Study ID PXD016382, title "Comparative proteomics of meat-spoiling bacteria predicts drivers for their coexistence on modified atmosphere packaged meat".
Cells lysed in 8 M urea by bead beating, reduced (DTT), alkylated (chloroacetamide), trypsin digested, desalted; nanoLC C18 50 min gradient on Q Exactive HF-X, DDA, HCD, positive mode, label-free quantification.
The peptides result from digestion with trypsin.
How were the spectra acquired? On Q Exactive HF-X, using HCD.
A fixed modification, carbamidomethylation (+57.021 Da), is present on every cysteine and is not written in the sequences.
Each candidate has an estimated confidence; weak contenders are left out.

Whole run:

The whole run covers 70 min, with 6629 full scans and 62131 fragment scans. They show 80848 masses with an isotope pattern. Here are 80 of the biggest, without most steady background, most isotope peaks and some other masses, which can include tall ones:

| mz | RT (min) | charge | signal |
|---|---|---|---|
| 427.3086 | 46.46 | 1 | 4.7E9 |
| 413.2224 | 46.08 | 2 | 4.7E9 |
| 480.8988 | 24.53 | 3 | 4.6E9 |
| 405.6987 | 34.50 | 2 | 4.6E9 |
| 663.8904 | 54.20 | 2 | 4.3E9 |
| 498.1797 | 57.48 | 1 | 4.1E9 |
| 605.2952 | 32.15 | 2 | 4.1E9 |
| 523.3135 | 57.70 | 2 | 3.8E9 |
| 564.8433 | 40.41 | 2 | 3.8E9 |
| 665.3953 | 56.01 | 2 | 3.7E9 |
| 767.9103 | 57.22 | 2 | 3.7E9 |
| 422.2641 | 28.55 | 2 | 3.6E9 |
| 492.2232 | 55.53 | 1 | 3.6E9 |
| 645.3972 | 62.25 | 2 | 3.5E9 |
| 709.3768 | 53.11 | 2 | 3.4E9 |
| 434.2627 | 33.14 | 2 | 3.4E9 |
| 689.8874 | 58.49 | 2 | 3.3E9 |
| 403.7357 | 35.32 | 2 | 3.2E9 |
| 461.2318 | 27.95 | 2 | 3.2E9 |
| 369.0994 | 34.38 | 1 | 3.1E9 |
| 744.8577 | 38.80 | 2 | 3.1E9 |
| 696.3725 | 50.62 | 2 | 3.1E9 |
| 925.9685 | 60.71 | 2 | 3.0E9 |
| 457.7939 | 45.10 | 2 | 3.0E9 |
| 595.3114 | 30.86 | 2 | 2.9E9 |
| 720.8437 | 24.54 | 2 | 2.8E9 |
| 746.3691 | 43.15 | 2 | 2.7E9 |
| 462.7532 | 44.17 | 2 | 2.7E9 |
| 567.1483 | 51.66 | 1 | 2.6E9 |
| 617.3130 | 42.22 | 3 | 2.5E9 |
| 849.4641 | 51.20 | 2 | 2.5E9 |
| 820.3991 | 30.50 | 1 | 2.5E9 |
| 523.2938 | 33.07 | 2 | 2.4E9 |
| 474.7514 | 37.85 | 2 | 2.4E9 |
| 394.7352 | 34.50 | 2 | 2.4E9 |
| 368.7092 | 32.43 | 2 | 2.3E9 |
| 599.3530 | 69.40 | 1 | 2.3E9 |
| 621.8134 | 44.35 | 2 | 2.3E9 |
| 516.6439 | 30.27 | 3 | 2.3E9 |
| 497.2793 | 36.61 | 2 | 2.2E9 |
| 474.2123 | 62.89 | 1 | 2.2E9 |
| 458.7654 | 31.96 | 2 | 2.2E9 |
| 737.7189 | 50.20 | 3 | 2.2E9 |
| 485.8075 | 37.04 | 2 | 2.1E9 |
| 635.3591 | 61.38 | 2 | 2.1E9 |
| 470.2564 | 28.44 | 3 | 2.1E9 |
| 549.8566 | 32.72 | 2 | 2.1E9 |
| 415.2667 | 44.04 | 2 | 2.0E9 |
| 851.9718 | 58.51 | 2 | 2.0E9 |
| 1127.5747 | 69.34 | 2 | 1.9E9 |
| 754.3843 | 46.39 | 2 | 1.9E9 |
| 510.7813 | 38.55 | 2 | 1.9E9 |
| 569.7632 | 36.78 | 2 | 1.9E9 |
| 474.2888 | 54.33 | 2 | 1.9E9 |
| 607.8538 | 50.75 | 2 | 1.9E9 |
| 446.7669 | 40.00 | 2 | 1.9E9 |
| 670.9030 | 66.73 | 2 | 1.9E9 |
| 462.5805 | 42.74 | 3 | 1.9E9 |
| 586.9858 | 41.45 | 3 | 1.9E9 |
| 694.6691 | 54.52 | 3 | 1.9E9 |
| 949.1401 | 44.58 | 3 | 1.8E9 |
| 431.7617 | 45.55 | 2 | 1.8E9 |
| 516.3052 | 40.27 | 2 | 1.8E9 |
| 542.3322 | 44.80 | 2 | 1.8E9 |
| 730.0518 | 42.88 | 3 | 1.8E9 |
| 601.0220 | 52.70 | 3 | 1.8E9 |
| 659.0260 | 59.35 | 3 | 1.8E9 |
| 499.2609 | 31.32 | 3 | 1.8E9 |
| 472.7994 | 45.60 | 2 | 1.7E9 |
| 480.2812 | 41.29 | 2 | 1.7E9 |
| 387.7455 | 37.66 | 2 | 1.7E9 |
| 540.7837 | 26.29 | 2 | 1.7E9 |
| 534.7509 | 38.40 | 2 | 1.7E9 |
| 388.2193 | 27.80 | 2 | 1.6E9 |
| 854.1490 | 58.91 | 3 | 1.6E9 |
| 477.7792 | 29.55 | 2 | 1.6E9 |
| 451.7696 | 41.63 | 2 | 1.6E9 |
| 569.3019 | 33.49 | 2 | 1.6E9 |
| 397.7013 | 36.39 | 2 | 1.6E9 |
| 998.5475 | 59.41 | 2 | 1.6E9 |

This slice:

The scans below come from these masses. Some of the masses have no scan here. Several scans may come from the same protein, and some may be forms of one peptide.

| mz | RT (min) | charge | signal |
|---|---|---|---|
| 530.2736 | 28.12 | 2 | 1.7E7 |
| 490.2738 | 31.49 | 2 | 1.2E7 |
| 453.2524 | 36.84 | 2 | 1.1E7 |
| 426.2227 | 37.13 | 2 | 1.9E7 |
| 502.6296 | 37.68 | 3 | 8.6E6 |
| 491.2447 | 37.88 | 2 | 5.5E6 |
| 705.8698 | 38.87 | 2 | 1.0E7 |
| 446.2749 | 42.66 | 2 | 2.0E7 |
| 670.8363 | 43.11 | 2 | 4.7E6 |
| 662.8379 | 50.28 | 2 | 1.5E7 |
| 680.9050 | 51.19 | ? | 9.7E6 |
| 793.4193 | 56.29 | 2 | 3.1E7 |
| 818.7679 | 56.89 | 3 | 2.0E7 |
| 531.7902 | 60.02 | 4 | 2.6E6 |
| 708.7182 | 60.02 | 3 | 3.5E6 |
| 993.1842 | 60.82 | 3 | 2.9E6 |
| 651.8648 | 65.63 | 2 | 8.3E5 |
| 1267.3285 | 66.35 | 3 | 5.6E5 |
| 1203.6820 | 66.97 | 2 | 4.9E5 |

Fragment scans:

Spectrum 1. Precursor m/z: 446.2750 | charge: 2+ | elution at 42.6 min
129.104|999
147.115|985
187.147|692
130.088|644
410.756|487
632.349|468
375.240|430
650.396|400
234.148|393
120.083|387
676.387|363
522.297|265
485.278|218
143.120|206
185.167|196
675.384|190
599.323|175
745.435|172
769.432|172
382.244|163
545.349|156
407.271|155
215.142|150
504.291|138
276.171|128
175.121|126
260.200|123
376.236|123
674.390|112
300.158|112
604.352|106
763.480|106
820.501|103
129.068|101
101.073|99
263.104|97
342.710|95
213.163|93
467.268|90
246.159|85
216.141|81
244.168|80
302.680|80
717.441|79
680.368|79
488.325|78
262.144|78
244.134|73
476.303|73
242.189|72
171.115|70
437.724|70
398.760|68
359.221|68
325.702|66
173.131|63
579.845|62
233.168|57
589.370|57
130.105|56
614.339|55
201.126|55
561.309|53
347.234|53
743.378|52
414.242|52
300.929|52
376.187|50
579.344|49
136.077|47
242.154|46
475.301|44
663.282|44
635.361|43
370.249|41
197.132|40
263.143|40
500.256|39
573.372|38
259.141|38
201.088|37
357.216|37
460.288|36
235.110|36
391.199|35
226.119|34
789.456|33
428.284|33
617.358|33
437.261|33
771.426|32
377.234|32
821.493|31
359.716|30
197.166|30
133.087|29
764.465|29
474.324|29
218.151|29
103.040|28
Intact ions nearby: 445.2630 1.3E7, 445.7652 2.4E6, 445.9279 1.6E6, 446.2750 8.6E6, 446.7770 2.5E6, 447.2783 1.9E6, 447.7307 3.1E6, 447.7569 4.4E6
Assigned peaks:
- 147.12: y1
- 260.20: y2
- 407.27: y3
- 522.30: y4
- 650.40: y5
- 325.70: y5++
- 763.48: y6
- 382.24: y6++
- 820.50: y7
- 410.76: y7++
- 129.07: b2
- 242.15: b3
- 370.25: b4
- 485.28: b5
- 632.35: b6
- 745.44: b7
- 129.10: y1-H2O
- 130.09: y1-NH3
- 242.19: y2-H2O
- 504.29: y4-H2O
- 467.27: b5-H2O
- 614.34: b6-H2O
- 101.07: a2
- 604.35: a6
- 717.44: a7
- 143.12: GL-CO internal
- 171.12: GL internal
- 235.11: DF-CO internal
- 244.13: KD internal
- 263.10: DF internal
- 357.22: LKD internal
- 414.24: GLKD internal
- 120.08: imm F
Interpretation: AGLKDFIK
Match probability: 0.99
Protein: Thiol reductant ABC exporter subunit CydD (cydD, A0AAW9JNL5)

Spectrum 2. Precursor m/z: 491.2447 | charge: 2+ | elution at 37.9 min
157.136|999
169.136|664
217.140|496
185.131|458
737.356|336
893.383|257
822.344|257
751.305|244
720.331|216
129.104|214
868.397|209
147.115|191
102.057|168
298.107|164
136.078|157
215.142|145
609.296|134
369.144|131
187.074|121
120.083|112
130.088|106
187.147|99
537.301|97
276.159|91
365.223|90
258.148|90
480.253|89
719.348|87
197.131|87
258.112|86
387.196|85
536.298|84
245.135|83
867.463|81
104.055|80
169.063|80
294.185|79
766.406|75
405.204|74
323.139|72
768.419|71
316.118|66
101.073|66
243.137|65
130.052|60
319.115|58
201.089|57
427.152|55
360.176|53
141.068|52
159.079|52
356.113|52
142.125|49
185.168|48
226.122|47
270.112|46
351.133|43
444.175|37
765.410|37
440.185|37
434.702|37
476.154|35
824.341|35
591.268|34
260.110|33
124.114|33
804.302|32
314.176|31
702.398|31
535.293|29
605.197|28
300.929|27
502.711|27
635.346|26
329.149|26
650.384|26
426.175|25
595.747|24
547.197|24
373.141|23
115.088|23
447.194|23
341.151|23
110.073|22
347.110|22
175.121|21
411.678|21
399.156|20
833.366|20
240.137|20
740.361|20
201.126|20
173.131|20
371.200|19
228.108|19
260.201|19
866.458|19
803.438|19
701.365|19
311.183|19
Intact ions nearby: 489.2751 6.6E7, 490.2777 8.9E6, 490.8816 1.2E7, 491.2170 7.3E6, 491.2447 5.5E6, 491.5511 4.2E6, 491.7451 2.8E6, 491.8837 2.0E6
Assigned peaks:
- 147.12: y1
- 294.19: y2
- 365.22: y3
- 480.25: y4
- 609.30: y5
- 737.36: y6
- 868.40: y7
- 434.70: y7++
- 245.14: b2
- 129.10: y1-H2O
- 130.09: y1-NH3
- 719.35: y6-H2O
- 720.33: y6-NH3
- 360.18: y6-H2O++
- 217.14: a2
- 298.11: EDA-H2O internal
- 316.12: EDA internal
- 373.14: QED internal
- 444.18: QEDA internal
- 101.07: imm Q
- 102.06: imm E
- 104.06: imm M
- 120.08: imm F
Interpretation: LMQEDAFK
Match probability: 0.99
Protein: L-lactate dehydrogenase (ldh, A0AAW9JV33)

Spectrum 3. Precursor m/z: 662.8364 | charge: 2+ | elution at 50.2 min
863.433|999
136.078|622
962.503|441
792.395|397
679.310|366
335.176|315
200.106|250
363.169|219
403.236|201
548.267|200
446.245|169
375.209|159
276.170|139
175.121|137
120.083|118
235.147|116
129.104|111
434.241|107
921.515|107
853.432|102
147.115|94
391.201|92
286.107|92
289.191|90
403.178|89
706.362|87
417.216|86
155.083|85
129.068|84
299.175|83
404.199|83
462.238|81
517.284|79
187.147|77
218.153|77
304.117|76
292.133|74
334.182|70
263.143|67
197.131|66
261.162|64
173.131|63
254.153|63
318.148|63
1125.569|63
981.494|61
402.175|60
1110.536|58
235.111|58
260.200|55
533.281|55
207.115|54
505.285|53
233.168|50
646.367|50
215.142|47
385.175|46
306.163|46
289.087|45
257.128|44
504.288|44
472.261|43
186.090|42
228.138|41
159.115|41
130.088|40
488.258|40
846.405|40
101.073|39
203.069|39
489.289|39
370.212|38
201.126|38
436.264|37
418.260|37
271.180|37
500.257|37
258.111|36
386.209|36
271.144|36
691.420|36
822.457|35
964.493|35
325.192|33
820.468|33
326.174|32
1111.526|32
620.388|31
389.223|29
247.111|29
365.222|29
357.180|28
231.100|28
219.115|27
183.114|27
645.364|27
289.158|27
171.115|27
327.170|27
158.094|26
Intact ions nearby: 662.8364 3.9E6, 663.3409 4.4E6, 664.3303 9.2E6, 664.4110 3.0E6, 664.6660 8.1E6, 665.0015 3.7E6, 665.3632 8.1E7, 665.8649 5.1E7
Assigned peaks:
- 175.12: y1
- 306.16: y2
- 548.27: y4
- 679.31: y5
- 792.40: y6
- 863.43: y7
- 962.50: y8
- 1125.57: y9
- 129.07: b2
- 200.11: b3
- 363.17: b4
- 462.24: b5
- 533.28: b6
- 646.37: b7
- 158.09: y1-NH3
- 846.41: y7-NH3
- 101.07: a2
- 335.18: a4
- 505.29: a6
- 171.12: VA internal
- 207.12: AY-CO internal
- 235.11: AY internal
- 235.15: YV-CO internal
- 263.14: YV internal
- 292.13: GAY internal
- 334.18: AYV internal
- 391.20: GAYV internal
- 136.08: imm Y
Interpretation: AGAYVALMNQMR
Match probability: 0.99
Protein: Thiol reductant ABC exporter subunit CydD (cydD, A0AAW9JNL5)

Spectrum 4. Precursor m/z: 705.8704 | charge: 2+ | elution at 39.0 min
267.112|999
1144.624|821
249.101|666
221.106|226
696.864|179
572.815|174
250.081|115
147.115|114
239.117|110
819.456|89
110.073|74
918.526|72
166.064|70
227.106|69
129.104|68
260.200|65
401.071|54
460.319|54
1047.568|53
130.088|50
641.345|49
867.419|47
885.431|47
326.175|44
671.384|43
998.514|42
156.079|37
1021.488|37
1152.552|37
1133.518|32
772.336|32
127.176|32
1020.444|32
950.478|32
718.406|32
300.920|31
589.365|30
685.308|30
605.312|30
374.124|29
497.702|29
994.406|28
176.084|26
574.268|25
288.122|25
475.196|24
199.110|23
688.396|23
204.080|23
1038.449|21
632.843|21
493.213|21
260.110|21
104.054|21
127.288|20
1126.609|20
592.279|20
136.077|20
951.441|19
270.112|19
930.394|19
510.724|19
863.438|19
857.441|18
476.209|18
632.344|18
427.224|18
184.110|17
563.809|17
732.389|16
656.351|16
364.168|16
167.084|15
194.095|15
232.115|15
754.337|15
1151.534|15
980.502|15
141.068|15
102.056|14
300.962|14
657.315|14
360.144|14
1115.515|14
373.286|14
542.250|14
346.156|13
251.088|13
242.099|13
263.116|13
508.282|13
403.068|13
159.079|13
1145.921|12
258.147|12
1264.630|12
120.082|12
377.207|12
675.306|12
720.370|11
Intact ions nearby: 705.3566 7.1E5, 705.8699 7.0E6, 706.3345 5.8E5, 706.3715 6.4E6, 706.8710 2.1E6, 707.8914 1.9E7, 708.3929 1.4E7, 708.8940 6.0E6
Assigned peaks:
- 147.12: y1
- 260.20: y2
- 373.29: y3
- 460.32: y4
- 589.37: y5
- 718.41: y6
- 819.46: y7
- 918.53: y8
- 1047.57: y9
- 1144.62: y10
- 572.82: y10++
- 641.35: y11++
- 267.11: b2
- 364.17: b3
- 493.21: b4
- 592.28: b5
- 476.21: b8++
- 1038.45: b9
- 1151.53: b10
- 1264.63: b11
- 129.10: y1-H2O
- 130.09: y1-NH3
- 1126.61: y10-H2O
- 563.81: y10-H2O++
- 632.34: y11-H2O++
- 249.10: b2-H2O
- 346.16: b3-H2O
- 475.20: b4-H2O
- 574.27: b5-H2O
- 1020.44: b9-H2O
- 510.72: b9-H2O++
- 1133.52: b10-H2O
- 102.06: a1
- 239.12: a2
- 696.86: precursor-H2O++
- 199.11: PE-CO internal
- 227.11: PE internal
- 326.18: PEV internal
- 360.14: TEE internal
- 427.22: PEVT internal
- 685.31: PEVTEE internal
- 110.07: imm H
- 632.84: y11-H2O++ M+1
Interpretation: EHPEVTEESLIK
Match probability: 0.99
Protein: L-lactate dehydrogenase (ldh, A0AAW9JV33)
Apparently also in the isolation window: QMMASMQVQTEK (2+, m/z 706.33): b2 260.11, y3 377.21, y7 863.44, y8 950.48, y10 1152.55

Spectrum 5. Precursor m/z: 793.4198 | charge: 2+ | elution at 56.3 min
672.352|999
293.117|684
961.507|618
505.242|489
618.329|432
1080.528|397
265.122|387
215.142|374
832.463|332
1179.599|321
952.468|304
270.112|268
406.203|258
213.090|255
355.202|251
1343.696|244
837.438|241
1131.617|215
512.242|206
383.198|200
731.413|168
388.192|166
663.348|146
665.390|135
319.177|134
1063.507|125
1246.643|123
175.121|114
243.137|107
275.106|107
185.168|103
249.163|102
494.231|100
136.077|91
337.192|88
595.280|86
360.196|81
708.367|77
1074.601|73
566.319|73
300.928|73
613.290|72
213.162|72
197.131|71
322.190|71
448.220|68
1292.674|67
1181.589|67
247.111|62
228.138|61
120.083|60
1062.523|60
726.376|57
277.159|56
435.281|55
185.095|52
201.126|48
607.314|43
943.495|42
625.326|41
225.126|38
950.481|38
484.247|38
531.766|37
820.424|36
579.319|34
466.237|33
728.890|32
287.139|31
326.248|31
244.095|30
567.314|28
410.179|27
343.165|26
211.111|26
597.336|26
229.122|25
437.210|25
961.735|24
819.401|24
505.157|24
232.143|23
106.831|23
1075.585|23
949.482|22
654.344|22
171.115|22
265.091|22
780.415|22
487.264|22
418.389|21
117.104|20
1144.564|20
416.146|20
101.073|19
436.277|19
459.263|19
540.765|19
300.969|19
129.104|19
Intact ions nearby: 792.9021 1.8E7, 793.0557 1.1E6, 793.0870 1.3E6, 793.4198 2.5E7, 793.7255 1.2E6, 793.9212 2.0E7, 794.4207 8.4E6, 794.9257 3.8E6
Assigned peaks:
- 175.12: y1
- 232.14: y2
- 319.18: y3
- 448.22: y4
- 505.24: y5
- 618.33: y6
- 731.41: y7
- 832.46: y8
- 961.51: y9
- 1074.60: y10
- 1131.62: y11
- 1246.64: y12
- 1343.70: y13
- 672.35: y13++
- 728.89: y14++
- 243.14: b2
- 512.24: b5
- 625.33: b6
- 943.50: y9-H2O
- 663.35: y13-H2O++
- 225.13: b2-H2O
- 437.21: b4-H2O
- 494.23: b5-H2O
- 607.31: b6-H2O
- 215.14: a2
- 484.25: a5
- 171.12: GI internal
- 185.10: PD-CO internal
- 213.09: PD internal
- 270.11: PDG internal
- 383.20: LPDG internal
- 613.29: PDGIET internal
Interpretation: ELPDGIETIIGESGR
Match probability: 0.99
Protein: Thiol reductant ABC exporter subunit CydD (cydD, A0AAW9JNL5)
Apparently also in the isolation window: EYIVQDGDVMLFR (2+, m/z 792.90): b2 293.12, y2 322.19, b3 406.20, y4 566.32, y5 665.39, y6 780.42, y7 837.44, y8 952.47, y9 1080.53, y10 1179.60, y11 1292.67

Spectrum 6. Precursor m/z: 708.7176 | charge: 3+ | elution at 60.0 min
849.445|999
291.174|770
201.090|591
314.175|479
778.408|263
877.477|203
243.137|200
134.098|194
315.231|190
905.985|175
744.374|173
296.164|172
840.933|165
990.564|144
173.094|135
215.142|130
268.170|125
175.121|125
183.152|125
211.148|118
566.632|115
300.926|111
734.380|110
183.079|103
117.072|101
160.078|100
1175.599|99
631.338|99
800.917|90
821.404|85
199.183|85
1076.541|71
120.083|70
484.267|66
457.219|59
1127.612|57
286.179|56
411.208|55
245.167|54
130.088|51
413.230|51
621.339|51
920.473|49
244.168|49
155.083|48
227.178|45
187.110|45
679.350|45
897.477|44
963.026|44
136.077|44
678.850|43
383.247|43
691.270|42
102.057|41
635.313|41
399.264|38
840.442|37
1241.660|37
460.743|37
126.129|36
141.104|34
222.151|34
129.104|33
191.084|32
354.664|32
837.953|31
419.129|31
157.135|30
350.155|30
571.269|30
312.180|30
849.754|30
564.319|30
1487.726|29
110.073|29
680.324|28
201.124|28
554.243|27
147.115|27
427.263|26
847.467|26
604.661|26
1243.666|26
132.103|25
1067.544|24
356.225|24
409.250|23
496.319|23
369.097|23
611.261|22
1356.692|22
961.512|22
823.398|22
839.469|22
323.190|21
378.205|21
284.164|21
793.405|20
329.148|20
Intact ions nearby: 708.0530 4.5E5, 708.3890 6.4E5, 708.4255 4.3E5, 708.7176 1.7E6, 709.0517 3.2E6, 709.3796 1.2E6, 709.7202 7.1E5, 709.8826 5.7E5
Assigned peaks:
- 175.12: y1
- 312.18: y2
- 413.23: y3
- 484.27: y4
- 631.34: y5
- 778.41: y6
- 877.48: y7
- 990.56: y8
- 1127.61: y9
- 564.32: y9++
- 1241.66: y10
- 621.34: y10++
- 1356.69: y11
- 678.85: y11++
- 1487.73: y12
- 744.37: y12++
- 800.92: y13++
- 849.45: y14++
- 905.99: y15++
- 201.09: b2
- 314.18: b3
- 427.26: b4
- 840.44: y14-H2O++
- 840.93: y14-NH3++
- 897.48: y15-NH3++
- 183.08: b2-H2O
- 296.16: b3-H2O
- 409.25: b4-H2O
- 102.06: a1
- 173.09: a2
- 286.18: a3
- 399.26: a4
- 183.15: LP-CO internal
- 199.18: IL-CO internal
- 211.15: LP internal
- 227.18: IL internal
- 457.22: PLMD internal
- 110.07: imm H
- 120.08: imm F
- 679.35: y11++ M+1
Interpretation: EAILPLMDNHLVFFATHR
Match probability: 0.99
Protein: Thiol reductant ABC exporter subunit CydD (cydD, A0AAW9JNL5)

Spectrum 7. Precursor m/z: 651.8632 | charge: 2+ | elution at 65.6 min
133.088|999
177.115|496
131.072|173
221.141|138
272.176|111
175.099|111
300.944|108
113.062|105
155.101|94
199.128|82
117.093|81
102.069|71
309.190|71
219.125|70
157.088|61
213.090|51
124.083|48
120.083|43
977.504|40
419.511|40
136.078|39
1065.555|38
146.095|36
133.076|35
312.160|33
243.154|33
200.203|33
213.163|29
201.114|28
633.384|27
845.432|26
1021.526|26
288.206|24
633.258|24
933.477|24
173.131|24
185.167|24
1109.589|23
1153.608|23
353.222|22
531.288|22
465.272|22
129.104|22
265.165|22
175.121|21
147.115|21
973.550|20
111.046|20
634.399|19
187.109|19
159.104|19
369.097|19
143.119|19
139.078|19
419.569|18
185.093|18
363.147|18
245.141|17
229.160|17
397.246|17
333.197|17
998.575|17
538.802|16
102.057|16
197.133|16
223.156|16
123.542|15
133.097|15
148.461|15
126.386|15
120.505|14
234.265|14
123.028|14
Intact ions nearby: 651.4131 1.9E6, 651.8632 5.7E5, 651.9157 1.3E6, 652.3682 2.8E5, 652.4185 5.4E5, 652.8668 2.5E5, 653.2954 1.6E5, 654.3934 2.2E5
Assigned peaks: no assignments
Interpretation: none found

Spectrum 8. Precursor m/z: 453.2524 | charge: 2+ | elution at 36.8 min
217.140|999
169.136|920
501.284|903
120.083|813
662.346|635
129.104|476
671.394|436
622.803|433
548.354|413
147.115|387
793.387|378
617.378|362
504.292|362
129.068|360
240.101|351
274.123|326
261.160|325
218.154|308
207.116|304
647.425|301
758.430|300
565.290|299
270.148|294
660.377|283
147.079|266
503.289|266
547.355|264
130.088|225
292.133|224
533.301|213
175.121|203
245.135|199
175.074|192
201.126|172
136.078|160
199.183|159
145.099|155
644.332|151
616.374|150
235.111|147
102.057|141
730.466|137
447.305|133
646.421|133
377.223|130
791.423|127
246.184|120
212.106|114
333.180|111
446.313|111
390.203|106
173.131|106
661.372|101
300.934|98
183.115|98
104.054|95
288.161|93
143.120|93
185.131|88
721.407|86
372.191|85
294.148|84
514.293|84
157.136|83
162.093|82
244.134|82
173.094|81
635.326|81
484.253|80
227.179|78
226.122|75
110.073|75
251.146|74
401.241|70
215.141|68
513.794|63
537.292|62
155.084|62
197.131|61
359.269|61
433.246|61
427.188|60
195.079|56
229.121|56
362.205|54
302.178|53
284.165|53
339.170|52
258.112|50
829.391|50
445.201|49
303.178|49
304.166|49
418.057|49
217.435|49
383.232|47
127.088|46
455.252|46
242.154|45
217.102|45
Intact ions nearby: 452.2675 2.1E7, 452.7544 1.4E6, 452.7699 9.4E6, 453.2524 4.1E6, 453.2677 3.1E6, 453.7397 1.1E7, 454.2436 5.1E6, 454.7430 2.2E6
Assigned peaks:
- 175.12: y1
- 501.28: y4
- 251.15: y4++
- 671.39: y6
- 758.43: y7
- 235.11: b2
- 292.13: b3
- 217.10: b2-H2O
- 274.12: b3-H2O
- 207.12: a2
- 120.08: imm F
Interpretation: FSGLPTQR
Match probability: 0.99
Protein: L-lactate dehydrogenase (ldh, A0AAW9JV33)

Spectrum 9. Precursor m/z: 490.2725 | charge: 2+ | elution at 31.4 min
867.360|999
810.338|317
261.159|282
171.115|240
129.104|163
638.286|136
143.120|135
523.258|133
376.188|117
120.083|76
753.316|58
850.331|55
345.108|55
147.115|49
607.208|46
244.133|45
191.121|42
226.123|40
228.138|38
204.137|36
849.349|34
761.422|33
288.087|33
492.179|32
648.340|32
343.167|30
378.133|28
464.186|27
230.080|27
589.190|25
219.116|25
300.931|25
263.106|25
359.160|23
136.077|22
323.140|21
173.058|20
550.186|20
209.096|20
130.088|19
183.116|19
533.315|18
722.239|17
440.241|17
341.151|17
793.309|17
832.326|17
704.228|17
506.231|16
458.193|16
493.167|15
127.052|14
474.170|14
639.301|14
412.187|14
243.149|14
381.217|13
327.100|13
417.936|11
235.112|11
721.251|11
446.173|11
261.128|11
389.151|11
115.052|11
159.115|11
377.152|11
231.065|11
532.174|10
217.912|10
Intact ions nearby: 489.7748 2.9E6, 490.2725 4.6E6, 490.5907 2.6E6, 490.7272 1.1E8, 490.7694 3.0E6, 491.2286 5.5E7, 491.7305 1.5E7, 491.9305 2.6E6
Assigned peaks:
- 147.12: y1
- 533.32: y4
- 648.34: y5
- 761.42: y6
- 381.22: y6++
- 219.12: b2
- 129.10: y1-H2O
- 130.09: y1-NH3
- 191.12: a2
- 120.08: imm F
Interpretation: AFLDTERK
Match probability: 0.65
Close rivals: something else [0.35]
Protein: Thiol reductant ABC exporter subunit CydD (cydD, A0AAW9JNL5), if the peptide is right
Apparently also in the isolation window: LGGDDFDNK (2+, m/z 490.73): b2 171.12, b3 228.14, y2 261.16, b4 343.17, y3 376.19, b5 458.19, y4 523.26, y5 638.29, y6 753.32, y7 810.34, y8 867.36

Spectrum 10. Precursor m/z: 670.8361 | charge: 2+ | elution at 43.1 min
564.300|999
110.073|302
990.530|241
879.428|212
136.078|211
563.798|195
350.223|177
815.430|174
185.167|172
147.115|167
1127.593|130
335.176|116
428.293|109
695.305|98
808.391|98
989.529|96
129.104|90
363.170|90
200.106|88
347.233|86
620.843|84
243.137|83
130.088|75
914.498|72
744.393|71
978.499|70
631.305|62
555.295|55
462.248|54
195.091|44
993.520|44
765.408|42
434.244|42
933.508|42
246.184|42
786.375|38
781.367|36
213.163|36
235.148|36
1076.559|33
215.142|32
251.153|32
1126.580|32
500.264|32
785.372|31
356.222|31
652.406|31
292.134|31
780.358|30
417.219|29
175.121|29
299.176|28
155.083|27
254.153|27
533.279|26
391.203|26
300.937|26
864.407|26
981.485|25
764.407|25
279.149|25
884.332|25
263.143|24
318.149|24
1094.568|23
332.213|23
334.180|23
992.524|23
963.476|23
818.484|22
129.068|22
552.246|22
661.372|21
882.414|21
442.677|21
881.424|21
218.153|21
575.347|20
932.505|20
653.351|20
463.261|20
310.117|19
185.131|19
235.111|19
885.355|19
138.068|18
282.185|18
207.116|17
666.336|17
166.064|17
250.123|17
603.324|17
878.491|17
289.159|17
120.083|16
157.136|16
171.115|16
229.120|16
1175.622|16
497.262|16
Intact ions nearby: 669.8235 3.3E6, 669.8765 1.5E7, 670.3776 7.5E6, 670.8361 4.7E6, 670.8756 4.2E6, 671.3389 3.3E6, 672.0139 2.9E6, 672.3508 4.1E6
Relative to scan 3, this peptide measures about 16.00 Da heavier. Shared peaks include scan 3's b2, b3, b4, b6 and y1. Moved by the same mass: that scan's y5 to 695.31, y6 to 808.39, y7 to 879.43, y8 to 978.50.
Assigned peaks:
- 175.12: y1
- 695.31: y5
- 808.39: y6
- 879.43: y7
- 978.50: y8
- 129.07: b2
- 200.11: b3
- 363.17: b4
- 533.28: b6
- 631.31: y5-CH4SO
- 744.39: y6-CH4SO
- 815.43: y7-CH4SO
- 914.50: y8-CH4SO
- 335.18: a4
- 136.08: imm Y
Interpretation: AGAYVALM[Oxidation]NQMR
Match probability: 0.60
Close rivals: AGAYVALMNQM[Oxidation]R [0.35]
Protein: Thiol reductant ABC exporter subunit CydD (cydD, A0AAW9JNL5)
Apparently also in the isolation window: VIHGDEILDTVK (2+, m/z 669.88): y1 147.12, b2 213.16, y2 246.18, y3 347.23, b3 350.22, y5 575.35, b7 764.41, y8 932.51, y9 989.53, b9 992.52

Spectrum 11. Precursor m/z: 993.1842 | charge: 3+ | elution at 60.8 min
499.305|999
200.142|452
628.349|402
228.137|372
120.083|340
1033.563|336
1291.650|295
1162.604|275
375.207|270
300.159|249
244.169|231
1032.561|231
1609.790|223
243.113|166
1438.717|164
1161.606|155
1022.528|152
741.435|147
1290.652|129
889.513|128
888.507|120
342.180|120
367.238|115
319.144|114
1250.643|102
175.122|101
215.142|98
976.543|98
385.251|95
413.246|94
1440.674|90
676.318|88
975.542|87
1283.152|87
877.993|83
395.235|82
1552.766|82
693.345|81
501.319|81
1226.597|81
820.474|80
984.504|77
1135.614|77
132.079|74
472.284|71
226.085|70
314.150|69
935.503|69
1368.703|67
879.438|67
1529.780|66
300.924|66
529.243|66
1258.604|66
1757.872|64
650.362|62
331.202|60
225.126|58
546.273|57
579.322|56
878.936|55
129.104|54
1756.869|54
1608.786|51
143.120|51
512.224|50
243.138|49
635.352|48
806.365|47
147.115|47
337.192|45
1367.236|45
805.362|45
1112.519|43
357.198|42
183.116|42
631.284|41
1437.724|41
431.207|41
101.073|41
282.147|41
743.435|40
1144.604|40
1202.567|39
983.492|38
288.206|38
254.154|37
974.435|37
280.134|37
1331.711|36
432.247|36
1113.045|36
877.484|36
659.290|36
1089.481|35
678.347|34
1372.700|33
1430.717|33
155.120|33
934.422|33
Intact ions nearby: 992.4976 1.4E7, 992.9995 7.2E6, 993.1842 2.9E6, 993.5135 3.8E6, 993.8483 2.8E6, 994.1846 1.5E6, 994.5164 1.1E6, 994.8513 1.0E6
Assigned peaks:
- 147.12: y1
- 244.17: y2
- 331.20: y3
- 432.25: y4
- 579.32: y5
- 650.36: y6
- 820.47: y8
- 935.50: y9
- 1022.53: y10
- 1135.61: y11
- 1250.64: y12
- 1226.60: y24++
- 1283.15: y25++
- 243.14: b2
- 300.16: b3
- 413.25: b4
- 129.10: y1-H2O
- 225.13: b2-H2O
- 282.15: b3-H2O
- 395.24: b4-H2O
- 215.14: a2
- 385.25: a4
- 120.08: imm F
Interpretation: ELGIIDLDTGKSEGDALDLSDGLAFTSPK
Match probability: 0.99
Protein: L-lactate dehydrogenase (ldh, A0AAW9JV33)

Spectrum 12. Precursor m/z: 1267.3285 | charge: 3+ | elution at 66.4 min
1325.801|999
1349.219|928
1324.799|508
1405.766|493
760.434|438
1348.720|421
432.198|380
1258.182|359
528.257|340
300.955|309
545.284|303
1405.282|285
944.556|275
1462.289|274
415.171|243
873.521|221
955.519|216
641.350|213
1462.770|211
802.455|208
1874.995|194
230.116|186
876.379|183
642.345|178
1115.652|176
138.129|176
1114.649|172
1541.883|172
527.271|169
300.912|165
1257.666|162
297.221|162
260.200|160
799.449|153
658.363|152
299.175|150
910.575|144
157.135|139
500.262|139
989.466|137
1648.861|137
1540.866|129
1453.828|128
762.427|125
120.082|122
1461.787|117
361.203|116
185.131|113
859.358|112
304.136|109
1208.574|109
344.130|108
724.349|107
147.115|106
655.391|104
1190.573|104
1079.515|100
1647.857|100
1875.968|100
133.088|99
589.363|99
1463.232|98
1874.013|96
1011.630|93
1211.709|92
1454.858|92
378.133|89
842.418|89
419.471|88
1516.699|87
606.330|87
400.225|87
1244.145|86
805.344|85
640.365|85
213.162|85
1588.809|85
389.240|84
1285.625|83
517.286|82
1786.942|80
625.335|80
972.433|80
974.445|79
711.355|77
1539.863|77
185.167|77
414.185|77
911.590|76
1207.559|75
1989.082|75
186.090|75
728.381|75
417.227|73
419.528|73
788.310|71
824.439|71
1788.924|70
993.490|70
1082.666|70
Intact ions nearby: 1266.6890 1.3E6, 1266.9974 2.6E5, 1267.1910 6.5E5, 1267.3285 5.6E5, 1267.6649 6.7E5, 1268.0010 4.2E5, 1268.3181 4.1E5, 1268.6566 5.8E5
Assigned peaks:
- 655.39: y6
- 799.45: y8
- 400.23: y8++
- 1348.72: y25++
- 1405.28: y26++
- 1461.79: y27++
- 185.13: b2
- 805.34: b7
- 876.38: b8
- 989.47: b9
- 788.31: b7-NH3
- 859.36: b8-NH3
- 972.43: b9-NH3
- 157.14: a2
- 120.08: imm F
- 1349.22: y25++ M+1
- 1462.29: y27++ M+1
Interpretation: AIFDDENAILPLSVYLDGAYGEKDIYIGSPAVVNR selected as M+2
Match probability: 0.55
Close rivals: something else [0.45]
Protein: L-lactate dehydrogenase (ldh, A0AAW9JV33), if the peptide is right

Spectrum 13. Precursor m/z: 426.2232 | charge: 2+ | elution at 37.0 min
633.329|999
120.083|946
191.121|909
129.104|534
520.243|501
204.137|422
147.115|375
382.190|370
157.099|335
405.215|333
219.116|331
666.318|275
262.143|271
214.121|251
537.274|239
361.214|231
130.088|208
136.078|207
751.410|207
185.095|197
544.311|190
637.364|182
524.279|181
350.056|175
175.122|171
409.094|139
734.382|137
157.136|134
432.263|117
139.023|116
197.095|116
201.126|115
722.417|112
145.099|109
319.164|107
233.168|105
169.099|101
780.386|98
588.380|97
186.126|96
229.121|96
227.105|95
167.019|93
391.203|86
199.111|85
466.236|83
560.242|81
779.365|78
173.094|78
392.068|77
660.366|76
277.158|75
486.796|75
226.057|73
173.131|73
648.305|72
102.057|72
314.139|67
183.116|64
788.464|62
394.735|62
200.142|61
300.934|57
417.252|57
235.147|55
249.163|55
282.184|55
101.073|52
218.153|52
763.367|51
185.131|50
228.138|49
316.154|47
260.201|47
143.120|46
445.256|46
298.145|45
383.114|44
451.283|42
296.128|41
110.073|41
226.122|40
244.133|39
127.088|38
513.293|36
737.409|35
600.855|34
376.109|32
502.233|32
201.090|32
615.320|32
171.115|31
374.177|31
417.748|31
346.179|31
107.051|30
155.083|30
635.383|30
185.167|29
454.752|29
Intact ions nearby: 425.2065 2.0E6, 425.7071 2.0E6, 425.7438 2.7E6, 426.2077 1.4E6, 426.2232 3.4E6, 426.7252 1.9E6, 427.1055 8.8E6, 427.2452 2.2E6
Assigned peaks:
- 175.12: y1
- 405.22: y3
- 520.24: y4
- 633.33: y5
- 219.12: b2
- 502.23: y4-H2O
- 615.32: y5-H2O
- 763.37: y6-NH3
- 382.19: y6-NH3++
- 191.12: a2
- 102.06: imm E
- 120.08: imm F
Interpretation: AFLDTER
Match probability: 0.95
Protein: Thiol reductant ABC exporter subunit CydD (cydD, A0AAW9JNL5)
Apparently also in the isolation window: VNLYVDK (2+, m/z 425.74): y1 147.12, b2 214.12, y2 262.14, y3 361.21, y4 524.28, y5 637.36, y6 751.41

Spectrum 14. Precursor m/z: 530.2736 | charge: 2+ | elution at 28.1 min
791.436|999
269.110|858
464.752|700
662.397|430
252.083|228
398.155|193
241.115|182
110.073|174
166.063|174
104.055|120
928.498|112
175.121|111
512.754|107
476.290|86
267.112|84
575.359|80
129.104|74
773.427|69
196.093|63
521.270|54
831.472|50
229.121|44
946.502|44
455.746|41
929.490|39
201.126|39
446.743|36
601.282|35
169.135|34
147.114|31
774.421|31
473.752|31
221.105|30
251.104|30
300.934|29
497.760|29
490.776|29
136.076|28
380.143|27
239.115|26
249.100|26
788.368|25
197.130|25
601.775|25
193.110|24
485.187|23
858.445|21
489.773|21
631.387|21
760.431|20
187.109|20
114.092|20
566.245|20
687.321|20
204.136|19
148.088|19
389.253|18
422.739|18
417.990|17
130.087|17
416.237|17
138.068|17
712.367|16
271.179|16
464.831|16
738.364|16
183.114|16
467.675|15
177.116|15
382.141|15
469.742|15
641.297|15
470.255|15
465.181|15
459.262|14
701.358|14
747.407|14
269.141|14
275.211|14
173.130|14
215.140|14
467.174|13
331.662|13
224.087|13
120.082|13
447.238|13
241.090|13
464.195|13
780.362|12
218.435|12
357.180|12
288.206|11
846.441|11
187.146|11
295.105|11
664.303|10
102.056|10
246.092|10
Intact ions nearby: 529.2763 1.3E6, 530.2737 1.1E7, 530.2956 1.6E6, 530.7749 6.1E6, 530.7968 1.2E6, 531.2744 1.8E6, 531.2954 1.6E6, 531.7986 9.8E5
Assigned peaks:
- 175.12: y1
- 288.21: y2
- 389.25: y3
- 476.29: y4
- 575.36: y5
- 662.40: y6
- 791.44: y7
- 928.50: y8
- 464.75: y8++
- 269.11: b2
- 398.16: b3
- 485.19: b4
- 271.18: y2-NH3
- 459.26: y4-NH3
- 773.43: y7-H2O
- 455.75: y8-H2O++
- 380.14: b3-H2O
- 467.17: b4-H2O
- 566.25: b5-H2O
- 241.12: a2
- 521.27: precursor-H2O++
- 187.11: SV internal
- 187.15: TI-CO internal
- 197.13: TI-H2O internal
- 215.14: TI internal
- 239.12: HE-CO internal
- 249.10: HE-H2O internal
- 267.11: HE internal
- 102.06: imm E
- 104.06: imm M
- 110.07: imm H
Interpretation: MHESVSTIR
Match probability: 0.99
Protein: L-lactate dehydrogenase (ldh, A0AAW9JV33)

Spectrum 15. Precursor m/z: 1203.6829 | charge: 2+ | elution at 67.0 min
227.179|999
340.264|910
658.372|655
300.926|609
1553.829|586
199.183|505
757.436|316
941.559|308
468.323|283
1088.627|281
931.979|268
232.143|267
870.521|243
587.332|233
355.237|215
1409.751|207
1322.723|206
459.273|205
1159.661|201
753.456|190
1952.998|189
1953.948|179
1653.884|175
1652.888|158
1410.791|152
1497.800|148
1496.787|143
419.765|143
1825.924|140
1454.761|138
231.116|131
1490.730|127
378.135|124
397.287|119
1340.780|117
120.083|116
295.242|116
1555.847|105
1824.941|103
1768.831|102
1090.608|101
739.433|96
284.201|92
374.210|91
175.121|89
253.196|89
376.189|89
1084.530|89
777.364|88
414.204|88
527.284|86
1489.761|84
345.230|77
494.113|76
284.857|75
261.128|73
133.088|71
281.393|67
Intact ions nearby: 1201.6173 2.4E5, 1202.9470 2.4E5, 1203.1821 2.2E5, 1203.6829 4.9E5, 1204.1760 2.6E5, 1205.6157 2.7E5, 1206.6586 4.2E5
Assigned peaks:
- 175.12: y1
- 232.14: y2
- 345.23: y3
- 459.27: y4
- 587.33: y5
- 658.37: y6
- 757.44: y7
- 870.52: y8
- 941.56: y9
- 1088.63: y10
- 1159.66: y11
- 1322.72: y12
- 1409.75: y13
- 1496.79: y14
- 1553.83: y15
- 1652.89: y16
- 1824.94: y18
- 1953.00: y20
- 227.18: b2
- 340.26: b3
- 753.46: b8
- 199.18: a2
- 284.20: LIG internal
- 355.24: LIGA internal
- 397.29: ILIG internal
- 120.08: imm F
- 1497.80: y14 M+1
- 1653.88: y16 M+1
Interpretation: IILIGAGDVGSSYAFALVAQNIGR selected as M+1
Match probability: 0.99
Protein: L-lactate dehydrogenase (ldh, A0AAW9JV33)

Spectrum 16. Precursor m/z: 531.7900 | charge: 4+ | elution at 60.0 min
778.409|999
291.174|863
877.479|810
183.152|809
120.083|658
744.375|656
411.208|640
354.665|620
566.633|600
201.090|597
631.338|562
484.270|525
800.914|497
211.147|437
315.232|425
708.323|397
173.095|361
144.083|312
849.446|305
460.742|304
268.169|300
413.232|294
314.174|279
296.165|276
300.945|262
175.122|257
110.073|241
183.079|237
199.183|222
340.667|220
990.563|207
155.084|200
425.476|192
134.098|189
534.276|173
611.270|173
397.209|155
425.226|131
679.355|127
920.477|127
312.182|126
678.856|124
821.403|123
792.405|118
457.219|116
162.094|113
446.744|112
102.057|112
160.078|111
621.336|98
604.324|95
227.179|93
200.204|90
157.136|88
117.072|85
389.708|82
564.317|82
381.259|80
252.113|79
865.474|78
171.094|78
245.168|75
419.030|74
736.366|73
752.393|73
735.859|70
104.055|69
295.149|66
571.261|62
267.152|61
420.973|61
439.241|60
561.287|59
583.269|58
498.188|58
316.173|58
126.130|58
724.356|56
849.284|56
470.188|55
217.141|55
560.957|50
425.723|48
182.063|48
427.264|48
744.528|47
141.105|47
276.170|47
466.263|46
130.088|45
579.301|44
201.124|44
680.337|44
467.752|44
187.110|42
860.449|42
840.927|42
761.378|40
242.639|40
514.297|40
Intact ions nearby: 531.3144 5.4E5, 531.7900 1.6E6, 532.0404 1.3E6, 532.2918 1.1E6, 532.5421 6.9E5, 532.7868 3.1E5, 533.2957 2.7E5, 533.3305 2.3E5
Same neutral mass as scan 6, in a different charge state and at about the same time. The peaks in common include that scan's y7, y8, y9++, y10++, y11++, y12++, y13++ and y14++.
Assigned peaks:
- 175.12: y1
- 312.18: y2
- 413.23: y3
- 484.27: y4
- 242.64: y4++
- 162.09: y4+++
- 631.34: y5
- 316.17: y5++
- 778.41: y6
- 389.71: y6++
- 877.48: y7
- 439.24: y7++
- 990.56: y8
- 564.32: y9++
- 621.34: y10++
- 678.86: y11++
- 744.38: y12++
- 800.91: y13++
- 534.28: y13+++
- 849.45: y14++
- 566.63: y14+++
- 604.32: y15+++
- 201.09: b2
- 314.17: b3
- 427.26: b4
- 466.26: y4-H2O
- 761.38: y6-NH3
- 860.45: y7-NH3
- 735.86: y12-NH3++
- 792.41: y13-NH3++
- 840.93: y14-NH3++
- 183.08: b2-H2O
- 296.17: b3-H2O
- 102.06: a1
- 173.10: a2
- 183.15: LP-CO internal
- 199.18: IL-CO internal
- 211.15: LP internal
- 227.18: IL internal
- 252.11: NH internal
- 267.15: FF-CO internal
- 295.15: FF internal
- 457.22: PLMD internal
- 571.26: PLMDN internal
- 708.32: PLMDNH internal
- 104.06: imm M
- 110.07: imm H
- 120.08: imm F
- 679.36: y11++ M+1
- 736.37: y12-NH3++ M+1
Interpretation: EAILPLMDNHLVFFATHR
Match probability: 0.99
Protein: Thiol reductant ABC exporter subunit CydD (cydD, A0AAW9JNL5)

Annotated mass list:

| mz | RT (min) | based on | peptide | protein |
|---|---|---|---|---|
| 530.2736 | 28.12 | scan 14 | MHESVSTIR | ldh |
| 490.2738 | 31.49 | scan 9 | AFLDTERK (uncertain) | cydD, if the peptide is right |
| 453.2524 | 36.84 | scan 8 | FSGLPTQR | ldh |
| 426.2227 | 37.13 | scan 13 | AFLDTER | cydD |
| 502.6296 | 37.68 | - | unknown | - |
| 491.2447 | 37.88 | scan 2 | LMQEDAFK | ldh |
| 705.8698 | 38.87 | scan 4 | EHPEVTEESLIK | ldh |
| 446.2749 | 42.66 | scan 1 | AGLKDFIK | cydD |
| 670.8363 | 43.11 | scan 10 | AGAYVALM[Oxidation]NQMR (site uncertain) | cydD |
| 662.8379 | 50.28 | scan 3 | AGAYVALMNQMR | cydD |
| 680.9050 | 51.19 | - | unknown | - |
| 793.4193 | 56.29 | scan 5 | ELPDGIETIIGESGR | cydD |
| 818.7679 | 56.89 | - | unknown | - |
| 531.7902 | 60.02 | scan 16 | EAILPLMDNHLVFFATHR | cydD |
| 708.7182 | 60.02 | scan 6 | EAILPLMDNHLVFFATHR | cydD |
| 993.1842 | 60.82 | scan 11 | ELGIIDLDTGKSEGDALDLSDGLAFTSPK | ldh |
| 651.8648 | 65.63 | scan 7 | unknown | - |
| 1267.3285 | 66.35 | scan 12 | AIFDDENAILPLSVYLDGAYGEKDIYIGSPAVVNR selected as M+2 (uncertain) | ldh, if the peptide is right |
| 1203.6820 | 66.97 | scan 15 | IILIGAGDVGSSYAFALVAQNIGR selected as M+1 | ldh |

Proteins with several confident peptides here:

- Scans 1, 3, 5, 6, 10, 13 and 16: 5 peptides of Thiol reductant ABC exporter subunit CydD (cydD, A0AAW9JNL5). These scans cover residues 450-472, 487-493, 515-532 and 563-574 of its 580 residues. Scan 9 may belong here too.
- Scans 2, 4, 8, 11, 14 and 15: 6 peptides of L-lactate dehydrogenase (ldh, A0AAW9JV33). These scans cover residues 11-63, 137-144, 204-215 and 301-317 of its 320 residues. Scan 12 may belong here too.